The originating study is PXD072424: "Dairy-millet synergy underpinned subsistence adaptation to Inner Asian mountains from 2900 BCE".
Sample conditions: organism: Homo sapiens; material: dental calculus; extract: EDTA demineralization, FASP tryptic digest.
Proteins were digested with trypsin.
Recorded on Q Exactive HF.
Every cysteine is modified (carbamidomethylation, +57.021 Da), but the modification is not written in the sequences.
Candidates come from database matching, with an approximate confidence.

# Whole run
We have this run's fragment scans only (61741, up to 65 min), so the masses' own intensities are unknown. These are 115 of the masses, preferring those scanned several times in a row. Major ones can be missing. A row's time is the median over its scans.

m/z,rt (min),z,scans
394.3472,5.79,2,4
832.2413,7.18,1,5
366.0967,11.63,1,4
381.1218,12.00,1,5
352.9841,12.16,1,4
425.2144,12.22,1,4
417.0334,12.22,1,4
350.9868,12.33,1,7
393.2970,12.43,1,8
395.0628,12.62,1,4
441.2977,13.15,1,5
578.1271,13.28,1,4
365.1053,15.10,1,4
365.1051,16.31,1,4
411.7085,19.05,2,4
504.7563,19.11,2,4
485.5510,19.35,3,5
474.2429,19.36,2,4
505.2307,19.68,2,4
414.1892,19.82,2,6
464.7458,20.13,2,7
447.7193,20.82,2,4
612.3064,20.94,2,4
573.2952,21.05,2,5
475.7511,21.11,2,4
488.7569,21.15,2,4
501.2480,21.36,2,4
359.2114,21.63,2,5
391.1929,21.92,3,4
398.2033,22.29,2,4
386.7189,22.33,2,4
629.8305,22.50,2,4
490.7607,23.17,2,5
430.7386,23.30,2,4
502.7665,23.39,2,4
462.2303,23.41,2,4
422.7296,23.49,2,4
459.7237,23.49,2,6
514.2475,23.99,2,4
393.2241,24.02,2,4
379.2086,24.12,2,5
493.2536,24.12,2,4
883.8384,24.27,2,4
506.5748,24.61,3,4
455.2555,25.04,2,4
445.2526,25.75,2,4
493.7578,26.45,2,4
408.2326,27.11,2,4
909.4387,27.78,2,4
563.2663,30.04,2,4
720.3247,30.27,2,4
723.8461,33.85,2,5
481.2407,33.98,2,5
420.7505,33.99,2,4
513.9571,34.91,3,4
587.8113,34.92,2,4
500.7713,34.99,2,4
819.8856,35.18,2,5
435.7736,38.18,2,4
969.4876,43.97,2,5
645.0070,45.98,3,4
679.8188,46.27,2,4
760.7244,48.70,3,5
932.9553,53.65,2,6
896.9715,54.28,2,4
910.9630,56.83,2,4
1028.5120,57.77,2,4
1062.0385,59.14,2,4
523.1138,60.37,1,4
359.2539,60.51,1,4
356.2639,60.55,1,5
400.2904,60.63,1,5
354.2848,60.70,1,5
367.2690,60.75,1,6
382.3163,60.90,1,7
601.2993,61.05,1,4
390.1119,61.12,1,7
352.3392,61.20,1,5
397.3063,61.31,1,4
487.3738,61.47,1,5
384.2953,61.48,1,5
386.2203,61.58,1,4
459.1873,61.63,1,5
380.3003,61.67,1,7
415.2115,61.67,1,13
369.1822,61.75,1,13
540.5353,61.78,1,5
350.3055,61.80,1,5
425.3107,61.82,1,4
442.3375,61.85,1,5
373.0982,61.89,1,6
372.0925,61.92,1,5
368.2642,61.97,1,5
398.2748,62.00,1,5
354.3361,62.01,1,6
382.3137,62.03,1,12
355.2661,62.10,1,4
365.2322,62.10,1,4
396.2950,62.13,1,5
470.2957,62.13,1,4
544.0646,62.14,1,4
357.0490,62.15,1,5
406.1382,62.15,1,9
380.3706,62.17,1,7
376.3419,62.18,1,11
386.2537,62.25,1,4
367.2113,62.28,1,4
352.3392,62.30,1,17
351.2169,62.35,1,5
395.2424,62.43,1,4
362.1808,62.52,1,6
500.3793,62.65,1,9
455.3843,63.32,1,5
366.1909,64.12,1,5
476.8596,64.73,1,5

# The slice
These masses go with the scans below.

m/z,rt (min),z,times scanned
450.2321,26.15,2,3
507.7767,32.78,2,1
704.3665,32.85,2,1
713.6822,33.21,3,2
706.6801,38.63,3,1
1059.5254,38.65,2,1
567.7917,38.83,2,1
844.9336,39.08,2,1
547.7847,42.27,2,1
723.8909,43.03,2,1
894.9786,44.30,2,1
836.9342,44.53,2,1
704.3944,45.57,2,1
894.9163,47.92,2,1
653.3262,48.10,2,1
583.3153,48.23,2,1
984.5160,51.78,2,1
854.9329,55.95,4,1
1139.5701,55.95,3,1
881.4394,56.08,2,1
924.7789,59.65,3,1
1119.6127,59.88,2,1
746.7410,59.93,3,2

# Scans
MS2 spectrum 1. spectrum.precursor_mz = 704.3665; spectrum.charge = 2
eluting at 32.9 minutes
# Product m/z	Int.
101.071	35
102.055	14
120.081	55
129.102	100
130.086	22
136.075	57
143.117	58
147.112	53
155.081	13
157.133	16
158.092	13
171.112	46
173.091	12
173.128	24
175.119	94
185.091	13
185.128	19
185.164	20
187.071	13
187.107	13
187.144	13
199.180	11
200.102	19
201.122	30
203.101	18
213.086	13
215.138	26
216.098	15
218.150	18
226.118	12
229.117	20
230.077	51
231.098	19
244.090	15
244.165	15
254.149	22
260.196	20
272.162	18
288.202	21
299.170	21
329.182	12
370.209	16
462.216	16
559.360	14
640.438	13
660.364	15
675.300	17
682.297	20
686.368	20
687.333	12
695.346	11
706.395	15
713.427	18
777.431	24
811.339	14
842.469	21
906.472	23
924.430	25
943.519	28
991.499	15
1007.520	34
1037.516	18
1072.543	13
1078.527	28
Sequence: GLTETEAM[Oxidation]ATIVR
Confidence in the match: confident, 99%
Next best: none close
Peak annotations: 175.119 -> y1, 143.117 -> a2, 171.112 -> b2, 1007.520 -> y9, 943.519 -> y9-CH4SO, 777.431 -> y7, 906.472 -> y8, 254.149 -> b3-H2O, 842.469 -> y8-CH4SO, 713.427 -> y7-CH4SO, 272.162 -> b3, 706.395 -> y6, 244.165 -> a3, 102.055 -> imm. E, 559.360 -> y5, 158.092 -> y1-NH3, 695.346 -> p-H2O 2+

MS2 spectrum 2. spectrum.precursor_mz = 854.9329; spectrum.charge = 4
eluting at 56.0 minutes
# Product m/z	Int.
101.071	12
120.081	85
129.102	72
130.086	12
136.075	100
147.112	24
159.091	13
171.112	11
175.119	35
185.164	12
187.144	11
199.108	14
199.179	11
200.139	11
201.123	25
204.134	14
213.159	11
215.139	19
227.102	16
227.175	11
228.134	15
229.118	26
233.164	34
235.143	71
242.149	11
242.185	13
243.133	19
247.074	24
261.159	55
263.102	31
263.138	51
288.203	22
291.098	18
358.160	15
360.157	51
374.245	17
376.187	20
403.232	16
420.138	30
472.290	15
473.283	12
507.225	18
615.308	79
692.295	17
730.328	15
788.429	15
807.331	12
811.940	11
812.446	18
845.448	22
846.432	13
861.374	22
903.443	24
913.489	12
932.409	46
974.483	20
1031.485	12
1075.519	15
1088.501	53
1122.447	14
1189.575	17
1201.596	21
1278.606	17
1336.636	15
Sequence: VYVEELKPTPEGNLEILLQKWEN[Deamidated]GECAQK via the M+1 peak
Confidence in the match: tentative, 40%
Next best: VYVEELKPTPEGN[Deamidated]LEILLQKWEN[Deamidated]GECAQK [doubtful, 10%]; VYVEELKPTPEGNLEILLQ[Deamidated]KWEN[Deamidated]GECAQK [doubtful, 5%]
Peak annotations, assuming the first: 136.075 -> imm. Y, 129.102 -> y1-H2O, 235.143 -> a2, 263.138 -> b2, 147.112 -> y1, 692.295 -> y6, 1122.447 -> y9, 159.091 -> imm. W, 101.071 -> imm. Q, 130.086 -> y1-NH3, 807.331 -> y7

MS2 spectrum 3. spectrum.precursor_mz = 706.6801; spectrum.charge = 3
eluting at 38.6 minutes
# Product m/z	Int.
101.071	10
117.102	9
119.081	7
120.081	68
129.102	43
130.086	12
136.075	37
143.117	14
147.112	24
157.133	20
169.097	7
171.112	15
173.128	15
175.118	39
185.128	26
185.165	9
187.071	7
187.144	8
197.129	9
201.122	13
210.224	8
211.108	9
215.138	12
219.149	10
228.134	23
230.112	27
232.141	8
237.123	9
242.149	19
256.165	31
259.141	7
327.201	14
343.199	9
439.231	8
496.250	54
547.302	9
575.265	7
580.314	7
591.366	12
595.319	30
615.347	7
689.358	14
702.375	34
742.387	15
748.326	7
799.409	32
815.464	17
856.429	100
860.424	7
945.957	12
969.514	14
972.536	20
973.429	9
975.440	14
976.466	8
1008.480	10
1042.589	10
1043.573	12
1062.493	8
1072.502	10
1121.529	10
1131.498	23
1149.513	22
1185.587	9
Sequence: VQYRPSEDSSLGGFVGYTR
Confidence in the match: confident, 99%
Next best: none close
Peak annotations: 856.429 -> y8, 120.081 -> imm. F, 496.250 -> y4, 175.118 -> y1, 136.075 -> imm. Y, 799.409 -> y7, 595.319 -> y5, 228.134 -> b2, 1131.498 -> b10-H2O, 1149.513 -> b10, 171.112 -> int LG, 173.128 -> int SL-CO, 742.387 -> y6, 143.117 -> int LG-CO, 969.514 -> y9, 975.440 -> b8, 201.122 -> int SL, 945.957 -> y17 2+, 101.071 -> imm. Q, 211.108 -> b2-NH3, 547.302 -> b4, 1062.493 -> b9, 439.231 -> y3, 575.265 -> b10 2+, 860.424 -> b7, 259.141 -> y2-NH3
Apparently also in the isolation window: GALQNIIPASTGAAK, charge 2, m/z 706.40; its peaks: 147.112 -> y1, 242.149 -> b3, 702.375 -> y8, 815.464 -> y9, 1042.589 -> y11

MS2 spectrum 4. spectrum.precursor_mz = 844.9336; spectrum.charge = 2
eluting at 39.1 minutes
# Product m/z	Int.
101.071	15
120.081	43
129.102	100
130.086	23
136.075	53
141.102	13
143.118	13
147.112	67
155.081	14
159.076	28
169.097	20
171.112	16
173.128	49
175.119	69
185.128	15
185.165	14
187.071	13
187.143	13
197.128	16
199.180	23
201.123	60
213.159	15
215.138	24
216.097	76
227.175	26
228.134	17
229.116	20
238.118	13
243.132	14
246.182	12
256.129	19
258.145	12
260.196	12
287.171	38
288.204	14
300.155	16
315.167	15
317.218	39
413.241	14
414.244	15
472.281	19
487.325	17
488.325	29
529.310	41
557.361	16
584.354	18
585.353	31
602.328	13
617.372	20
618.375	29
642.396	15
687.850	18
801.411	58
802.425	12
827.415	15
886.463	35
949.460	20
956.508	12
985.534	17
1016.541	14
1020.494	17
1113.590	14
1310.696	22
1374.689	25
Sequence: TVVEM[Oxidation]QVDEIGPSLR
Confidence in the match: confident, 99%
Next best: none close
Peak annotations: 175.119 -> y1, 201.123 -> b2, 173.128 -> a2, 529.310 -> y5, 886.463 -> y8, 985.534 -> y9, 300.155 -> int EIG, 101.071 -> imm. Q, 642.396 -> y6, 1113.590 -> y10, 288.204 -> y2

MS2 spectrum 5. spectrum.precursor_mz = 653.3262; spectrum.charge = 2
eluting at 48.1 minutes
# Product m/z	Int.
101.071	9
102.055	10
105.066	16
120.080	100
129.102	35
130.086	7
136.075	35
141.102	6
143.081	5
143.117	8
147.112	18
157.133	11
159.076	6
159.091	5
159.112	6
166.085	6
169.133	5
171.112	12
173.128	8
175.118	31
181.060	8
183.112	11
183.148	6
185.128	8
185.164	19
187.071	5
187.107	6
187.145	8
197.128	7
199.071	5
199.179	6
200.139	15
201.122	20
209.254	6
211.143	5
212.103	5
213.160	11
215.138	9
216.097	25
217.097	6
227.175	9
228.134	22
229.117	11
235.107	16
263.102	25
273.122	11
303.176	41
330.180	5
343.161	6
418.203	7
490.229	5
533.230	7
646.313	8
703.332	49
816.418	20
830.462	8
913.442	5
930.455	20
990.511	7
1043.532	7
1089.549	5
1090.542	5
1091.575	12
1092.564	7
Sequence: FDLNLGLDN[Deamidated]QR
Confidence in the match: confident, 99%
Next best: none close
Peak annotations: 120.080 -> imm. F, 703.332 -> y6, 303.176 -> y2, 175.118 -> y1, 263.102 -> b2, 228.134 -> int LN, 201.122 -> int DL-CO, 816.418 -> y7, 930.455 -> y8, 235.107 -> a2, 200.139 -> int LN-CO, 171.112 -> int LG, 229.117 -> int DL, 101.071 -> imm. Q, 143.117 -> int LG-CO, 646.313 -> y5, 418.203 -> y3, 533.230 -> y4, 343.161 -> int DLN, 490.229 -> b4

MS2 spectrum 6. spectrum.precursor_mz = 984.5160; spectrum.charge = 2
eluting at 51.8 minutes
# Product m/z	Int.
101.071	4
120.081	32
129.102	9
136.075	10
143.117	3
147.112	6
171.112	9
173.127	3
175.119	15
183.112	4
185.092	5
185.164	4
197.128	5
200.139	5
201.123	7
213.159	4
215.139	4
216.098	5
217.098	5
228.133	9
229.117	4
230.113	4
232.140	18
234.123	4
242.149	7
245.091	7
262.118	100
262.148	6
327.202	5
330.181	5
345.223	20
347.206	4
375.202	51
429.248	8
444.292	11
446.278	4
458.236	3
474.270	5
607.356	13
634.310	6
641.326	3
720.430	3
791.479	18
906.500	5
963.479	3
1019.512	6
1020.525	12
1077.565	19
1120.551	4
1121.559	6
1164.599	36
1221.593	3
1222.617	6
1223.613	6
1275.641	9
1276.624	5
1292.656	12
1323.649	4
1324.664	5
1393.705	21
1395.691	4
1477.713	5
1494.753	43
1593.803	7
Sequence: no peptide assigned

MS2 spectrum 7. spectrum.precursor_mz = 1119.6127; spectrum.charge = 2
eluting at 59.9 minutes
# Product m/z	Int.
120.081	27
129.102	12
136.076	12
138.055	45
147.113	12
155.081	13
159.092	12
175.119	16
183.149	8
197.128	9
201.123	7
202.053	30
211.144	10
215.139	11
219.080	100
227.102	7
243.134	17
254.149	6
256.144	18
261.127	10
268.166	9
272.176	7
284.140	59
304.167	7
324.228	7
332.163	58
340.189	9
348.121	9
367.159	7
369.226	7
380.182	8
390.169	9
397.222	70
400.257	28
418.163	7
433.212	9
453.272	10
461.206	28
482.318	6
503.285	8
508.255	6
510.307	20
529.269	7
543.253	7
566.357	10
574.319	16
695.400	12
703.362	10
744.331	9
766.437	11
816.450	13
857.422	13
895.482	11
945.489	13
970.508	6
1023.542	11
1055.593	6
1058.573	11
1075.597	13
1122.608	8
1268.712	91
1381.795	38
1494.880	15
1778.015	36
Sequence: AM[Oxidation]LEPWIIPLLEIEAEQVK
Confidence in the match: confident, 99%
Next best: none close
Peak annotations: 219.080 -> b2, 1268.712 -> y11, 397.222 -> int PWI, 284.140 -> int PW, 332.163 -> b3, 1381.795 -> y12, 1778.015 -> y15, 461.206 -> b4, 510.307 -> int PWII, 256.144 -> int PW-CO, 243.134 -> int LE, 574.319 -> y5, 1494.880 -> y13, 945.489 -> y8, 857.422 -> b7, 155.081 -> b2-CH4SO, 816.450 -> y7, 159.092 -> imm. W, 129.102 -> y1-H2O, 695.400 -> int PLLEIE, 147.113 -> y1, 215.139 -> int LE-CO, 1058.573 -> y9, 703.362 -> y6, 211.144 -> int IP, 261.127 -> int M[Oxidation]L, 453.272 -> int PLLE, 566.357 -> int PLLEI, 433.212 -> a4, 390.169 -> int M[Oxidation]LE, 268.166 -> b3-CH4SO, 340.189 -> int LEP, 503.285 -> y4, 183.149 -> int IP-CO, 304.167 -> a3, 227.102 -> int EP, 324.228 -> int IIP, 970.508 -> b8

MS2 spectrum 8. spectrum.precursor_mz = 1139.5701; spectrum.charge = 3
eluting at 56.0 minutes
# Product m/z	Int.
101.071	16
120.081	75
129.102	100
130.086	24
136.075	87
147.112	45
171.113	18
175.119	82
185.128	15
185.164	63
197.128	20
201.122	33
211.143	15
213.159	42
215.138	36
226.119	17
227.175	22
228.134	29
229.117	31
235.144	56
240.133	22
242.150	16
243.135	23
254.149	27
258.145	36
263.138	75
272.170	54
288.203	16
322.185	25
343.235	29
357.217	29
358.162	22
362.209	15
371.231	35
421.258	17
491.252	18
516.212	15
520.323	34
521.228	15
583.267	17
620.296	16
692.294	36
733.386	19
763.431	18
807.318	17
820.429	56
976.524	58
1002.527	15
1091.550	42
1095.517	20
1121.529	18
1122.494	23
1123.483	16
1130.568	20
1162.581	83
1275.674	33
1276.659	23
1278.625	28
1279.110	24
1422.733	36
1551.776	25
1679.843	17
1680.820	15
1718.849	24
Sequence: VYVEELKPTPEGNLEILLQ[Deamidated]KWEN[Deamidated]GECAQK
Confidence in the match: leaning, 70%
Next best: VYVEELKPTPEGN[Deamidated]LEILLQKWEN[Deamidated]GECAQK [doubtful, 5%]
Peak annotations, assuming the first: 129.102 -> y1-H2O, 136.075 -> imm. Y, 263.138 -> b2, 235.144 -> a2, 147.112 -> y1, 692.294 -> y6, 258.145 -> y2-NH3, 371.231 -> int ELK, 1278.625 -> y22 2+, 1551.776 -> b14-H2O, 130.086 -> y1-NH3, 1718.849 -> y14, 358.162 -> int VEE, 733.386 -> b6, 491.252 -> b4, 807.318 -> y7, 620.296 -> b5, 101.071 -> imm. Q, 1680.820 -> b15-H2O, 521.228 -> int YVEE, 362.209 -> b3

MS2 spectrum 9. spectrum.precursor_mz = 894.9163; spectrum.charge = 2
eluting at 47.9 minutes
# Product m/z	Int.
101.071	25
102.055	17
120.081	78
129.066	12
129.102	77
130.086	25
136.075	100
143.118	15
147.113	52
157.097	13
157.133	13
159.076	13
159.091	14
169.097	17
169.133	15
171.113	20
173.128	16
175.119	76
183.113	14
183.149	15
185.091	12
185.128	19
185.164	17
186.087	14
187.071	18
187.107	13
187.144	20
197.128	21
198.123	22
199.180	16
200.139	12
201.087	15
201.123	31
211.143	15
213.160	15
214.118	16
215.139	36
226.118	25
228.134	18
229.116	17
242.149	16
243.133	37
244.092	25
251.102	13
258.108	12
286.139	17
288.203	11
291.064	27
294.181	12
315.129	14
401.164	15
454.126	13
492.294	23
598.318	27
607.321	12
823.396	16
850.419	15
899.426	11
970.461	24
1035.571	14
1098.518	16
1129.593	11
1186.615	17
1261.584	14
Sequence: VGGEANYQFTDDFGLR
Confidence in the match: confident, 99%
Next best: none close
Peak annotations: 136.075 -> imm. Y, 120.081 -> imm. F, 129.102 -> a2, 175.119 -> y1, 244.092 -> int GGE, 101.071 -> imm. Q, 970.461 -> y8, 492.294 -> y4, 102.055 -> imm. E, 214.118 -> b3, 1098.518 -> y9, 823.396 -> y7, 315.129 -> int EAN, 1261.584 -> y10, 157.097 -> b2, 258.108 -> int GEA, 607.321 -> y5, 288.203 -> y2

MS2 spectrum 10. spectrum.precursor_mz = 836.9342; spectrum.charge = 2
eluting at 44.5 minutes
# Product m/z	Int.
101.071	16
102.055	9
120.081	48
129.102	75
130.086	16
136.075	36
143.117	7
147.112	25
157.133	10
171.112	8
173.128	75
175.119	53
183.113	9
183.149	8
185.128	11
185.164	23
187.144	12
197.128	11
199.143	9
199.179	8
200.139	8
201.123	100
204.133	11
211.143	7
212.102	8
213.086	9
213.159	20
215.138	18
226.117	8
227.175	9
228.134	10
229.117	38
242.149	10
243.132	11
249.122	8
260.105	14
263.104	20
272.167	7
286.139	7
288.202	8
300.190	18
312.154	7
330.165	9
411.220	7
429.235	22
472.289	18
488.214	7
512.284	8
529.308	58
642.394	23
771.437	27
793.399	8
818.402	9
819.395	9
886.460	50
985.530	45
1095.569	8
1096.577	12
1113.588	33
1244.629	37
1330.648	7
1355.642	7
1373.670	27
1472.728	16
Against scan 4, this peptide measures about 16.00 Da lighter. Recurring here: scan 4's b2, y1, y2, y5, y6, y8, y9 and y10.
Sequence: TVVEMQVDEIGPSLR
Confidence in the match: confident, 99%
Next best: none close
Peak annotations: 201.123 -> b2, 173.128 -> a2, 529.308 -> y5, 175.119 -> y1, 886.460 -> y8, 985.530 -> y9, 229.117 -> int VE, 1244.629 -> y11, 1113.588 -> y10, 1373.670 -> y12, 771.437 -> y7, 642.394 -> y6, 429.235 -> b4, 300.190 -> b3, 472.289 -> y4, 215.138 -> int EI-CO, 101.071 -> imm. Q, 1472.728 -> y13, 260.105 -> int MQ, 243.132 -> int EI, 228.134 -> int QV, 102.055 -> imm. E, 199.143 -> int VV, 183.113 -> b2-H2O, 200.139 -> int QV-CO, 171.112 -> int IG, 288.202 -> y2, 1095.569 -> y10-H2O, 512.284 -> y5-NH3, 488.214 -> int VEMQ, 411.220 -> b4-H2O, 143.117 -> int IG-CO

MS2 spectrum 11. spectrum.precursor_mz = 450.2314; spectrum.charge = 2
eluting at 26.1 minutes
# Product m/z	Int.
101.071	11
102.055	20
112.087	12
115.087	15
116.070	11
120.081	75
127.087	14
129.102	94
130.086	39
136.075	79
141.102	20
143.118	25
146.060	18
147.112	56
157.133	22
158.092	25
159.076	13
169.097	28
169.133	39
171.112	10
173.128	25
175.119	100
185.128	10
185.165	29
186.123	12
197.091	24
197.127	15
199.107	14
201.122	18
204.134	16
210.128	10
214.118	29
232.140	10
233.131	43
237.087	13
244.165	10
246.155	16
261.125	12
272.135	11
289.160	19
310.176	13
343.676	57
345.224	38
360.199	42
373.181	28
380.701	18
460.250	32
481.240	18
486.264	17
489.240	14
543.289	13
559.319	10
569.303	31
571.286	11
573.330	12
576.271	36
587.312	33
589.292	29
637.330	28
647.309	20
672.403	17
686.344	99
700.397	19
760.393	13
Sequence: VNPEDLGR
Confidence in the match: confident, 99%
Next best: none close
Peak annotations: 175.119 -> y1, 686.344 -> y6, 343.676 -> y6 2+, 345.224 -> y3, 460.250 -> y4, 214.118 -> b2, 589.292 -> y5, 158.092 -> y1-NH3, 197.091 -> b2-NH3, 102.055 -> imm. E, 112.087 -> imm. R-NH3, 186.123 -> a2, 571.286 -> y5-H2O, 232.140 -> y2

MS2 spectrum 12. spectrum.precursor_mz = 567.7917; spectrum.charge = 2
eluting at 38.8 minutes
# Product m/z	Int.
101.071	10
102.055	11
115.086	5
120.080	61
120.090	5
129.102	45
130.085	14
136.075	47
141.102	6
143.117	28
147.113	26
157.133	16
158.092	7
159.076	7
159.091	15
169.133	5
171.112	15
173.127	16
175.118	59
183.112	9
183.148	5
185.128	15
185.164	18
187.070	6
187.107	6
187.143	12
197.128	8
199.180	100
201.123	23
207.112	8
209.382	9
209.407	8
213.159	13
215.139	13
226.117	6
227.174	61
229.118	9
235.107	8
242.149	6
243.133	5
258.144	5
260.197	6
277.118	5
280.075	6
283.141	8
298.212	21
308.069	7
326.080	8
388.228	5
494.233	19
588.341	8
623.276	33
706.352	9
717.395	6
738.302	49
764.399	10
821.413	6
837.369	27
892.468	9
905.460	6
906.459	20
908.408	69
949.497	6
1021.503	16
Sequence: LLAVDQ[Deamidated]GFDR
Confidence in the match: confident, 99%
Next best: none close
Peak annotations: 199.180 -> a2, 908.408 -> y8, 120.080 -> imm. F, 227.174 -> b2, 175.118 -> y1, 738.302 -> y6, 623.276 -> y5, 143.117 -> int AV-CO, 837.369 -> y7, 298.212 -> b3, 494.233 -> y4, 157.133 -> int LA-CO, 171.112 -> int AV, 185.128 -> int LA, 158.092 -> y1-NH3, 159.076 -> int Q[Deamidated]G-CO, 187.070 -> int Q[Deamidated]G

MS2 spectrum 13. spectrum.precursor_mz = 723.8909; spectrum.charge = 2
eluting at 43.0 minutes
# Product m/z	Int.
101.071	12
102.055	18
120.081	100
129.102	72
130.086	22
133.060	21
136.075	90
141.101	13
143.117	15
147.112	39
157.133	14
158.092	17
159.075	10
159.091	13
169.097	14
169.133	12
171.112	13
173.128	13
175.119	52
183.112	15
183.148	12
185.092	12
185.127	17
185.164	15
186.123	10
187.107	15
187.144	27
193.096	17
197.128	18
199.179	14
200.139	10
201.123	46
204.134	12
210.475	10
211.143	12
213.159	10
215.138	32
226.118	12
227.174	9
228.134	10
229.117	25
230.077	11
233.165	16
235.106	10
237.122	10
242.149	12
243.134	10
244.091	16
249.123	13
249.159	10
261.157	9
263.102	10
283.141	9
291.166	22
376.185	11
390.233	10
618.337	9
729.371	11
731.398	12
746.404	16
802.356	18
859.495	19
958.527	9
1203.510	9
Sequence: LTNCVIQEVVSGK
Confidence in the match: fairly confident, 90%
Next best: none close
Peak annotations: 129.102 -> y1-H2O, 147.112 -> y1, 215.138 -> b2, 187.144 -> a2, 130.086 -> y1-NH3, 291.166 -> y3, 102.055 -> imm. E, 197.128 -> b2-H2O, 746.404 -> y7, 187.107 -> y2-NH3, 101.071 -> imm. Q, 204.134 -> y2, 729.371 -> y7-NH3, 186.123 -> y2-H2O, 390.233 -> y4

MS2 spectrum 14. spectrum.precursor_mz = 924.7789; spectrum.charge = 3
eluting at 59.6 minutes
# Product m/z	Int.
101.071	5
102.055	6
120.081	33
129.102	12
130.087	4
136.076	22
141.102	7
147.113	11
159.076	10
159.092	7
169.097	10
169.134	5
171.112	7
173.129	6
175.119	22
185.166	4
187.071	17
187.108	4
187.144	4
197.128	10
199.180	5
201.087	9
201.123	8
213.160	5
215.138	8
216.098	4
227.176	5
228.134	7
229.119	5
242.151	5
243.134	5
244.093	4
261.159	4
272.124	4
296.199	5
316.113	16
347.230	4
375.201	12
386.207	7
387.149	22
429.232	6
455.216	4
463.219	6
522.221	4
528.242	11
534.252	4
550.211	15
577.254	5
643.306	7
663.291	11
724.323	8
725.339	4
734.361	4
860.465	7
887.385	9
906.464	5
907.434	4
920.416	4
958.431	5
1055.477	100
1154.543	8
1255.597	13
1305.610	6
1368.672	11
Sequence: DAEAYLGEAVTNAVITVPAYFSDAER
Confidence in the match: confident, 99%
Next best: none close
Peak annotations: 1055.477 -> y9, 120.081 -> imm. F, 136.076 -> imm. Y, 175.119 -> y1, 387.149 -> b4, 187.071 -> b2, 316.113 -> b3, 550.211 -> b5, 1255.597 -> y11, 375.201 -> y3, 528.242 -> y9 2+, 663.291 -> b6, 1368.672 -> y12, 197.128 -> int VP, 169.097 -> int PA, 159.076 -> a2, 887.385 -> y7, 201.087 -> int AE, 215.138 -> int IT, 201.123 -> int VT, 1154.543 -> y10, 724.323 -> y6, 141.102 -> int PA-CO, 171.112 -> int LG, 463.219 -> int YLGE, 1305.610 -> b13, 173.129 -> int VT-CO, 102.055 -> imm. E, 958.431 -> y8, 169.134 -> int VP-CO, 213.160 -> int VI, 577.254 -> y5, 216.098 -> int TN, 185.166 -> int VI-CO, 272.124 -> int AEA, 187.144 -> int IT-CO, 522.221 -> a5

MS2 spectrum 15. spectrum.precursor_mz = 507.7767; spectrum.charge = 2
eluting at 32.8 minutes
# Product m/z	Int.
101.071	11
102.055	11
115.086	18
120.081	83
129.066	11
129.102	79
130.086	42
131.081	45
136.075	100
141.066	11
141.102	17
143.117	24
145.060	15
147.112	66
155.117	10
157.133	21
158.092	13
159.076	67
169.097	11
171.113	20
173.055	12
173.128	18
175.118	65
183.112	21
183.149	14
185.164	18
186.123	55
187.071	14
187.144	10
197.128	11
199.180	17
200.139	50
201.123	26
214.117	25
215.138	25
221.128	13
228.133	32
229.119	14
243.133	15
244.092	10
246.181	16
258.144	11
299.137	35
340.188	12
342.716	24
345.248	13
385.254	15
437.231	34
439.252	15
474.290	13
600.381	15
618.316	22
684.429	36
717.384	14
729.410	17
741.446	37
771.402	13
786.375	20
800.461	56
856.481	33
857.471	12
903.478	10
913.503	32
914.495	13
Sequence: TGDGPLEVVK
Confidence in the match: confident, 99%
Next best: none close
Peak annotations: 129.102 -> y1-H2O, 159.076 -> b2, 147.112 -> y1, 131.081 -> a2, 130.086 -> y1-NH3, 741.446 -> y7, 684.429 -> y6, 856.481 -> y8, 913.503 -> y9, 342.716 -> y6 2+, 246.181 -> y2, 439.252 -> int PLEV, 474.290 -> y4, 345.248 -> y3, 340.188 -> int PLE, 102.055 -> imm. E, 141.066 -> b2-H2O

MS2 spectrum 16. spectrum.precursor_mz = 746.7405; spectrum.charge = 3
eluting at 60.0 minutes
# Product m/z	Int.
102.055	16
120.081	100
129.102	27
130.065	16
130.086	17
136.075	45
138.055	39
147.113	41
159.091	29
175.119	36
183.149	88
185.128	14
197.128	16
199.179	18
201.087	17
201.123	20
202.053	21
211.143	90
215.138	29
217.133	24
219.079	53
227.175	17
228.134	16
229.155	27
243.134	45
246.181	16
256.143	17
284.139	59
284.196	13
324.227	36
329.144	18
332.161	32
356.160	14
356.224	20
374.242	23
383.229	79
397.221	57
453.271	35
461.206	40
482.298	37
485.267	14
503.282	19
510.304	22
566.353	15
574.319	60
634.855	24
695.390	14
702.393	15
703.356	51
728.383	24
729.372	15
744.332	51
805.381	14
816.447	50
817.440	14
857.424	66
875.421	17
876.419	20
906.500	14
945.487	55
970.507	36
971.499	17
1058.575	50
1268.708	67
Same neutral mass as scan 7, at another charge and at about the same time. The peaks in common include that scan's y1, y4, y5, y6, y7, y8, y9 and y11.
Sequence: AM[Oxidation]LEPWIIPLLEIEAEQVK
Confidence in the match: confident, 99%
Next best: none close
Peak annotations: 1268.708 -> y11, 857.424 -> b7, 574.319 -> y5, 397.221 -> int PWI, 945.487 -> y8, 219.079 -> b2, 744.332 -> b6, 703.356 -> y6, 816.447 -> y7, 1058.575 -> y9, 147.113 -> y1, 461.206 -> b4, 970.507 -> b8, 324.227 -> int IIP, 453.271 -> int PLLE, 332.161 -> b3, 159.091 -> imm. W, 129.102 -> y1-H2O, 229.155 -> y2-NH3, 634.855 -> y11 2+, 374.242 -> y3, 510.304 -> int PWII, 503.282 -> y4, 329.144 -> int AEQ, 130.086 -> y1-NH3, 246.181 -> y2, 102.055 -> imm. E, 566.353 -> int PLLEI, 485.267 -> y4-H2O

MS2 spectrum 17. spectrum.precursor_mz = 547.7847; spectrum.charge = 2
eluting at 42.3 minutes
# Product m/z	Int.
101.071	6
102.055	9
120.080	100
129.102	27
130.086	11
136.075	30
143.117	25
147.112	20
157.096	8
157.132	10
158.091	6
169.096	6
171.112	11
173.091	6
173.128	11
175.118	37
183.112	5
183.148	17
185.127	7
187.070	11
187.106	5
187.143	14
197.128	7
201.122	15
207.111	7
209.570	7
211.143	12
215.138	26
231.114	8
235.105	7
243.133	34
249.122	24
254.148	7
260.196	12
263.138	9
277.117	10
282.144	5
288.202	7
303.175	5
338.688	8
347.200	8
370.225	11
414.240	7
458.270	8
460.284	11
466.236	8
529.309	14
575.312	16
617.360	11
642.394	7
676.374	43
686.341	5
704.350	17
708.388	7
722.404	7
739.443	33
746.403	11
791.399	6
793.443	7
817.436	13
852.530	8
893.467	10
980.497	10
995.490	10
Sequence: VGFDPLYGAR
Confidence in the match: confident, 99%
Next best: none close
Peak annotations: 120.080 -> imm. F, 676.374 -> y6, 175.118 -> y1, 136.075 -> imm. Y, 129.102 -> a2, 995.490 -> y9, 157.096 -> b2, 338.688 -> y6 2+, 466.236 -> y4, 158.091 -> y1-NH3, 791.399 -> y7, 303.175 -> y3

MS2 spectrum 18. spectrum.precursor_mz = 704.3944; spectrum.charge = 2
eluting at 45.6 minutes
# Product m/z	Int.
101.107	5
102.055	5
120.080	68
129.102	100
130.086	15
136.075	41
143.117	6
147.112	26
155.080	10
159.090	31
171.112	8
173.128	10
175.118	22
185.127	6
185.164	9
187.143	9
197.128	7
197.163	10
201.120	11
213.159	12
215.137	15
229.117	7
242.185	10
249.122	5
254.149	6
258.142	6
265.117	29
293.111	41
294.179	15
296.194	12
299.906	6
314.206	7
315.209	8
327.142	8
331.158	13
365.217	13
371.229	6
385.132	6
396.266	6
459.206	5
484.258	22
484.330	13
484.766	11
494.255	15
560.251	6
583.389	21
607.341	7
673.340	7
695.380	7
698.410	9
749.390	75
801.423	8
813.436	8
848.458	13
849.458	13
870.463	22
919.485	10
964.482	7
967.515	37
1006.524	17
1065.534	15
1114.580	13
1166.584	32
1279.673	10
Sequence: KLTTDELIEAFK
Confidence in the match: confident, 99%
Next best: none close
Peak annotations: 129.102 -> y1-H2O, 120.080 -> imm. F, 1166.584 -> y10, 147.112 -> y1, 1065.534 -> y9, 130.086 -> y1-NH3, 294.179 -> y2, 494.255 -> y4, 365.217 -> y3, 849.458 -> y7, 1114.580 -> b10, 242.185 -> b2, 1279.673 -> y11, 801.423 -> b7, 964.482 -> y8, 607.341 -> y5, 695.380 -> p-H2O 2+, 101.107 -> a1, 459.206 -> int TDEL, 102.055 -> imm. E

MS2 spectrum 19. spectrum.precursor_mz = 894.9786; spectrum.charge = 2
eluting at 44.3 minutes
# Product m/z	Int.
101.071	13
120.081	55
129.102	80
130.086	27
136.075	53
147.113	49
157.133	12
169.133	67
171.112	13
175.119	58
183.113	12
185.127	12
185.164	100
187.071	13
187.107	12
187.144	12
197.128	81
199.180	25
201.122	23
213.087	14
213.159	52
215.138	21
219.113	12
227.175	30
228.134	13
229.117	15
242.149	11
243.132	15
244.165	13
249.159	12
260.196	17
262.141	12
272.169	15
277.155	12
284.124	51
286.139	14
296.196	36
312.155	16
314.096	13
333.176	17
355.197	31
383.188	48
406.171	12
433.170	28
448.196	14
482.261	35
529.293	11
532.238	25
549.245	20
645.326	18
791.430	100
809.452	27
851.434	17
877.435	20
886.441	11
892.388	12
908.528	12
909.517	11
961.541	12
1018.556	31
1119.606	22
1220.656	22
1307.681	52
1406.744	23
Sequence: ADPVVSTTGGLPGYDVIK
Confidence in the match: confident, 99%
Next best: none close
Peak annotations: 791.430 -> y7, 129.102 -> y1-H2O, 136.075 -> imm. Y, 1307.681 -> y13, 284.124 -> b3, 147.113 -> y1, 383.188 -> b4, 296.196 -> int PVV, 482.261 -> b5, 1018.556 -> y10, 355.197 -> a4, 433.170 -> int PGYD, 130.086 -> y1-NH3, 532.238 -> int PGYDV, 1406.744 -> y14, 1220.656 -> y12, 1119.606 -> y11, 645.326 -> int PGYDVI, 260.196 -> y2, 312.155 -> int DPV, 187.071 -> b2, 228.134 -> int GGL, 961.541 -> y9

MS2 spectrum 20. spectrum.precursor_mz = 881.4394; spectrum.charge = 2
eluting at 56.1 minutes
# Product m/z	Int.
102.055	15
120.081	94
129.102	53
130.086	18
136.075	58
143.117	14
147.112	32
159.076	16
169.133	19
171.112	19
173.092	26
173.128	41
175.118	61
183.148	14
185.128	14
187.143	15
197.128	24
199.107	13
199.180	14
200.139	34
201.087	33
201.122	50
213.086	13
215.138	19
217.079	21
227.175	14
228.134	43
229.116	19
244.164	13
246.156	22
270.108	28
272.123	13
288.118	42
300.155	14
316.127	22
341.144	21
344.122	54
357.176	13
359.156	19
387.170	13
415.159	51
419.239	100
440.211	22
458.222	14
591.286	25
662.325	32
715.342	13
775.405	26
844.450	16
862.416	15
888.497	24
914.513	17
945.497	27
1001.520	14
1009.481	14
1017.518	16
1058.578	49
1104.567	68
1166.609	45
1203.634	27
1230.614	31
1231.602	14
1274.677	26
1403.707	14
Sequence: AESAEAVSELLAGDPFR
Confidence in the match: confident, 99%
Next best: none close
Peak annotations: 419.239 -> y3, 120.081 -> imm. F, 1104.567 -> y10, 175.118 -> y1, 288.118 -> b3, 201.087 -> b2, 662.325 -> y6, 270.108 -> b3-H2O, 1203.634 -> y11, 173.092 -> a2, 1274.677 -> y12, 775.405 -> y7, 591.286 -> y5, 888.497 -> y8, 341.144 -> b4-H2O, 359.156 -> b4, 102.055 -> imm. E, 1403.707 -> y13, 300.155 -> int EAV, 272.123 -> int AEA, 357.176 -> int LAGD

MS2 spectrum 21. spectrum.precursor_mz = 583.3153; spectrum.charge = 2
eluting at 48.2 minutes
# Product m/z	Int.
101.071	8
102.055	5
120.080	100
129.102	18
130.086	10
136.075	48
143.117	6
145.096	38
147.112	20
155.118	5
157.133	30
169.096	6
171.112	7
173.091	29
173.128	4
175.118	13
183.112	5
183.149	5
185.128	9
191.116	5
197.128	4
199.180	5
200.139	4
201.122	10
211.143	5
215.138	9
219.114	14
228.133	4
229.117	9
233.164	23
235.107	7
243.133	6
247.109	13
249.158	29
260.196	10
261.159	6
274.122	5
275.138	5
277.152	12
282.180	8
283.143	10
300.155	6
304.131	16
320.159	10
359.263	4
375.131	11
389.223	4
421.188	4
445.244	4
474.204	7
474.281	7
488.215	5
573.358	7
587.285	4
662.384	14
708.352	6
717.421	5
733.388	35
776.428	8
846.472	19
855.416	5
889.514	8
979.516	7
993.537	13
Sequence: TAFLCVDVLK
Confidence in the match: confident, 99%
Next best: none close
Peak annotations: 120.080 -> imm. F, 145.096 -> a2, 733.388 -> y6, 173.091 -> b2, 147.112 -> y1, 846.472 -> y7, 129.102 -> y1-H2O, 993.537 -> y8, 375.131 -> int CVD, 320.159 -> b3, 130.086 -> y1-NH3, 260.196 -> y2, 573.358 -> y5, 488.215 -> int LCVD, 359.263 -> y3, 421.188 -> int FLC

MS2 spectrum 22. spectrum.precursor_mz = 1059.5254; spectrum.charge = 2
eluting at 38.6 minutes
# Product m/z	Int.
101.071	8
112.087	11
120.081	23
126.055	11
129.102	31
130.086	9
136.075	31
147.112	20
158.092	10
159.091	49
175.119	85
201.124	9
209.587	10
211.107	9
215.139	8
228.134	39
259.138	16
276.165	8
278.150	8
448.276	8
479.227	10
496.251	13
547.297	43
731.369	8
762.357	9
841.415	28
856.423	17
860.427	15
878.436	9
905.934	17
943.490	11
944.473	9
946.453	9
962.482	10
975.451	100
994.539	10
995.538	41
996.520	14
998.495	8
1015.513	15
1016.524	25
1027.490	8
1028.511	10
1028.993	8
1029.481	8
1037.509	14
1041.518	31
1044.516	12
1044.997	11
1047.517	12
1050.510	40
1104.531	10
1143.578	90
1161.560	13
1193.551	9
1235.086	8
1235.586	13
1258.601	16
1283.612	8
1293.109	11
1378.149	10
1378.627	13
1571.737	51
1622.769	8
The same neutral mass as scan 3, at another charge and at about the same time. Shared peaks include scan 3's b2, b4, b7, b8, y1, y4 and y8.
Sequence: VQYRPSEDSSLGGFVGYTR
Confidence in the match: fairly confident, 90%
Next best: none close
Peak annotations: 975.451 -> b8, 1143.578 -> y11, 175.119 -> y1, 1571.737 -> y15, 547.297 -> b4, 1050.510 -> p-H2O 2+, 228.134 -> b2, 136.075 -> imm. Y, 120.081 -> imm. F, 856.423 -> y8, 259.138 -> y2-NH3, 1258.601 -> y12, 860.427 -> b7, 496.251 -> y4, 112.087 -> imm. R-NH3, 479.227 -> y4-NH3, 158.092 -> y1-NH3, 201.124 -> int SL, 762.357 -> b14 2+, 211.107 -> b2-NH3, 1622.769 -> b15, 101.071 -> imm. Q, 276.165 -> y2

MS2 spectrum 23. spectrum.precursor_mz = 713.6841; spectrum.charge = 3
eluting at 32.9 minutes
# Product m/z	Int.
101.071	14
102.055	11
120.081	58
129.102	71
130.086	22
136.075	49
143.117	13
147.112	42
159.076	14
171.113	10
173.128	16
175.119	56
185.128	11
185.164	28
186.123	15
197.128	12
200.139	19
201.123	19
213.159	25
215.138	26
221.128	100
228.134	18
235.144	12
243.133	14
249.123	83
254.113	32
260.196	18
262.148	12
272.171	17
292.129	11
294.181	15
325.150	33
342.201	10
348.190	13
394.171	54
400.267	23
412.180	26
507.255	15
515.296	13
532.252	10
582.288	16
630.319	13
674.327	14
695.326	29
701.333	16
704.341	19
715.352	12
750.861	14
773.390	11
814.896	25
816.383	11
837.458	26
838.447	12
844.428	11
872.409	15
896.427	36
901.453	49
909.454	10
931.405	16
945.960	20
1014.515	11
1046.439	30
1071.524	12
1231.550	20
Sequence: TFVYGAVGIGKN[Deamidated]DAN[Deamidated]DDKPR
Confidence in the match: confident, 99%
Next best: none close
Peak annotations: 221.128 -> a2, 249.123 -> b2, 120.081 -> imm. F, 175.119 -> y1, 136.075 -> imm. Y, 896.427 -> y17 2+, 1046.439 -> y9, 814.896 -> y16 2+, 400.267 -> y3, 1231.550 -> y11, 945.960 -> y18 2+, 228.134 -> int GAV, 272.171 -> y2, 701.333 -> y13 2+, 931.405 -> y8, 186.123 -> int GK, 750.861 -> y14 2+, 143.117 -> int AV-CO, 515.296 -> y4, 630.319 -> y5, 348.190 -> b3, 816.383 -> y7, 292.129 -> int YGA, 171.113 -> int AV

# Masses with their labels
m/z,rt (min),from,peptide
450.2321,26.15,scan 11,VNPEDLGR
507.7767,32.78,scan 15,TGDGPLEVVK
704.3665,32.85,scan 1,GLTETEAM[Oxidation]ATIVR
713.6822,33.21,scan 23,TFVYGAVGIGKN[Deamidated]DAN[Deamidated]DDKPR
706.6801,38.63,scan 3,VQYRPSEDSSLGGFVGYTR
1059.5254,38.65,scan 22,VQYRPSEDSSLGGFVGYTR
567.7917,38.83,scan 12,LLAVDQ[Deamidated]GFDR
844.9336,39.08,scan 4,TVVEM[Oxidation]QVDEIGPSLR
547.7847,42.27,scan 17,VGFDPLYGAR
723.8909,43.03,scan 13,LTNCVIQEVVSGK
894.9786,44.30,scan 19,ADPVVSTTGGLPGYDVIK
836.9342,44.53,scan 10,TVVEMQVDEIGPSLR
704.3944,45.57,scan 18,KLTTDELIEAFK
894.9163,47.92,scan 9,VGGEANYQFTDDFGLR
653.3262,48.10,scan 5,FDLNLGLDN[Deamidated]QR
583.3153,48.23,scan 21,TAFLCVDVLK
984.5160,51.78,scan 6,no label
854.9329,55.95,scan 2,VYVEELKPTPEGNLEILLQKWEN[Deamidated]GECAQK via the M+1 peak (only a guess)
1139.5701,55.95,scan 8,VYVEELKPTPEGNLEILLQ[Deamidated]KWEN[Deamidated]GECAQK (uncertain)
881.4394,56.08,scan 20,AESAEAVSELLAGDPFR
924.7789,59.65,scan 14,DAEAYLGEAVTNAVITVPAYFSDAER
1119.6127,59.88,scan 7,AM[Oxidation]LEPWIIPLLEIEAEQVK
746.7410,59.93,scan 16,AM[Oxidation]LEPWIIPLLEIEAEQVK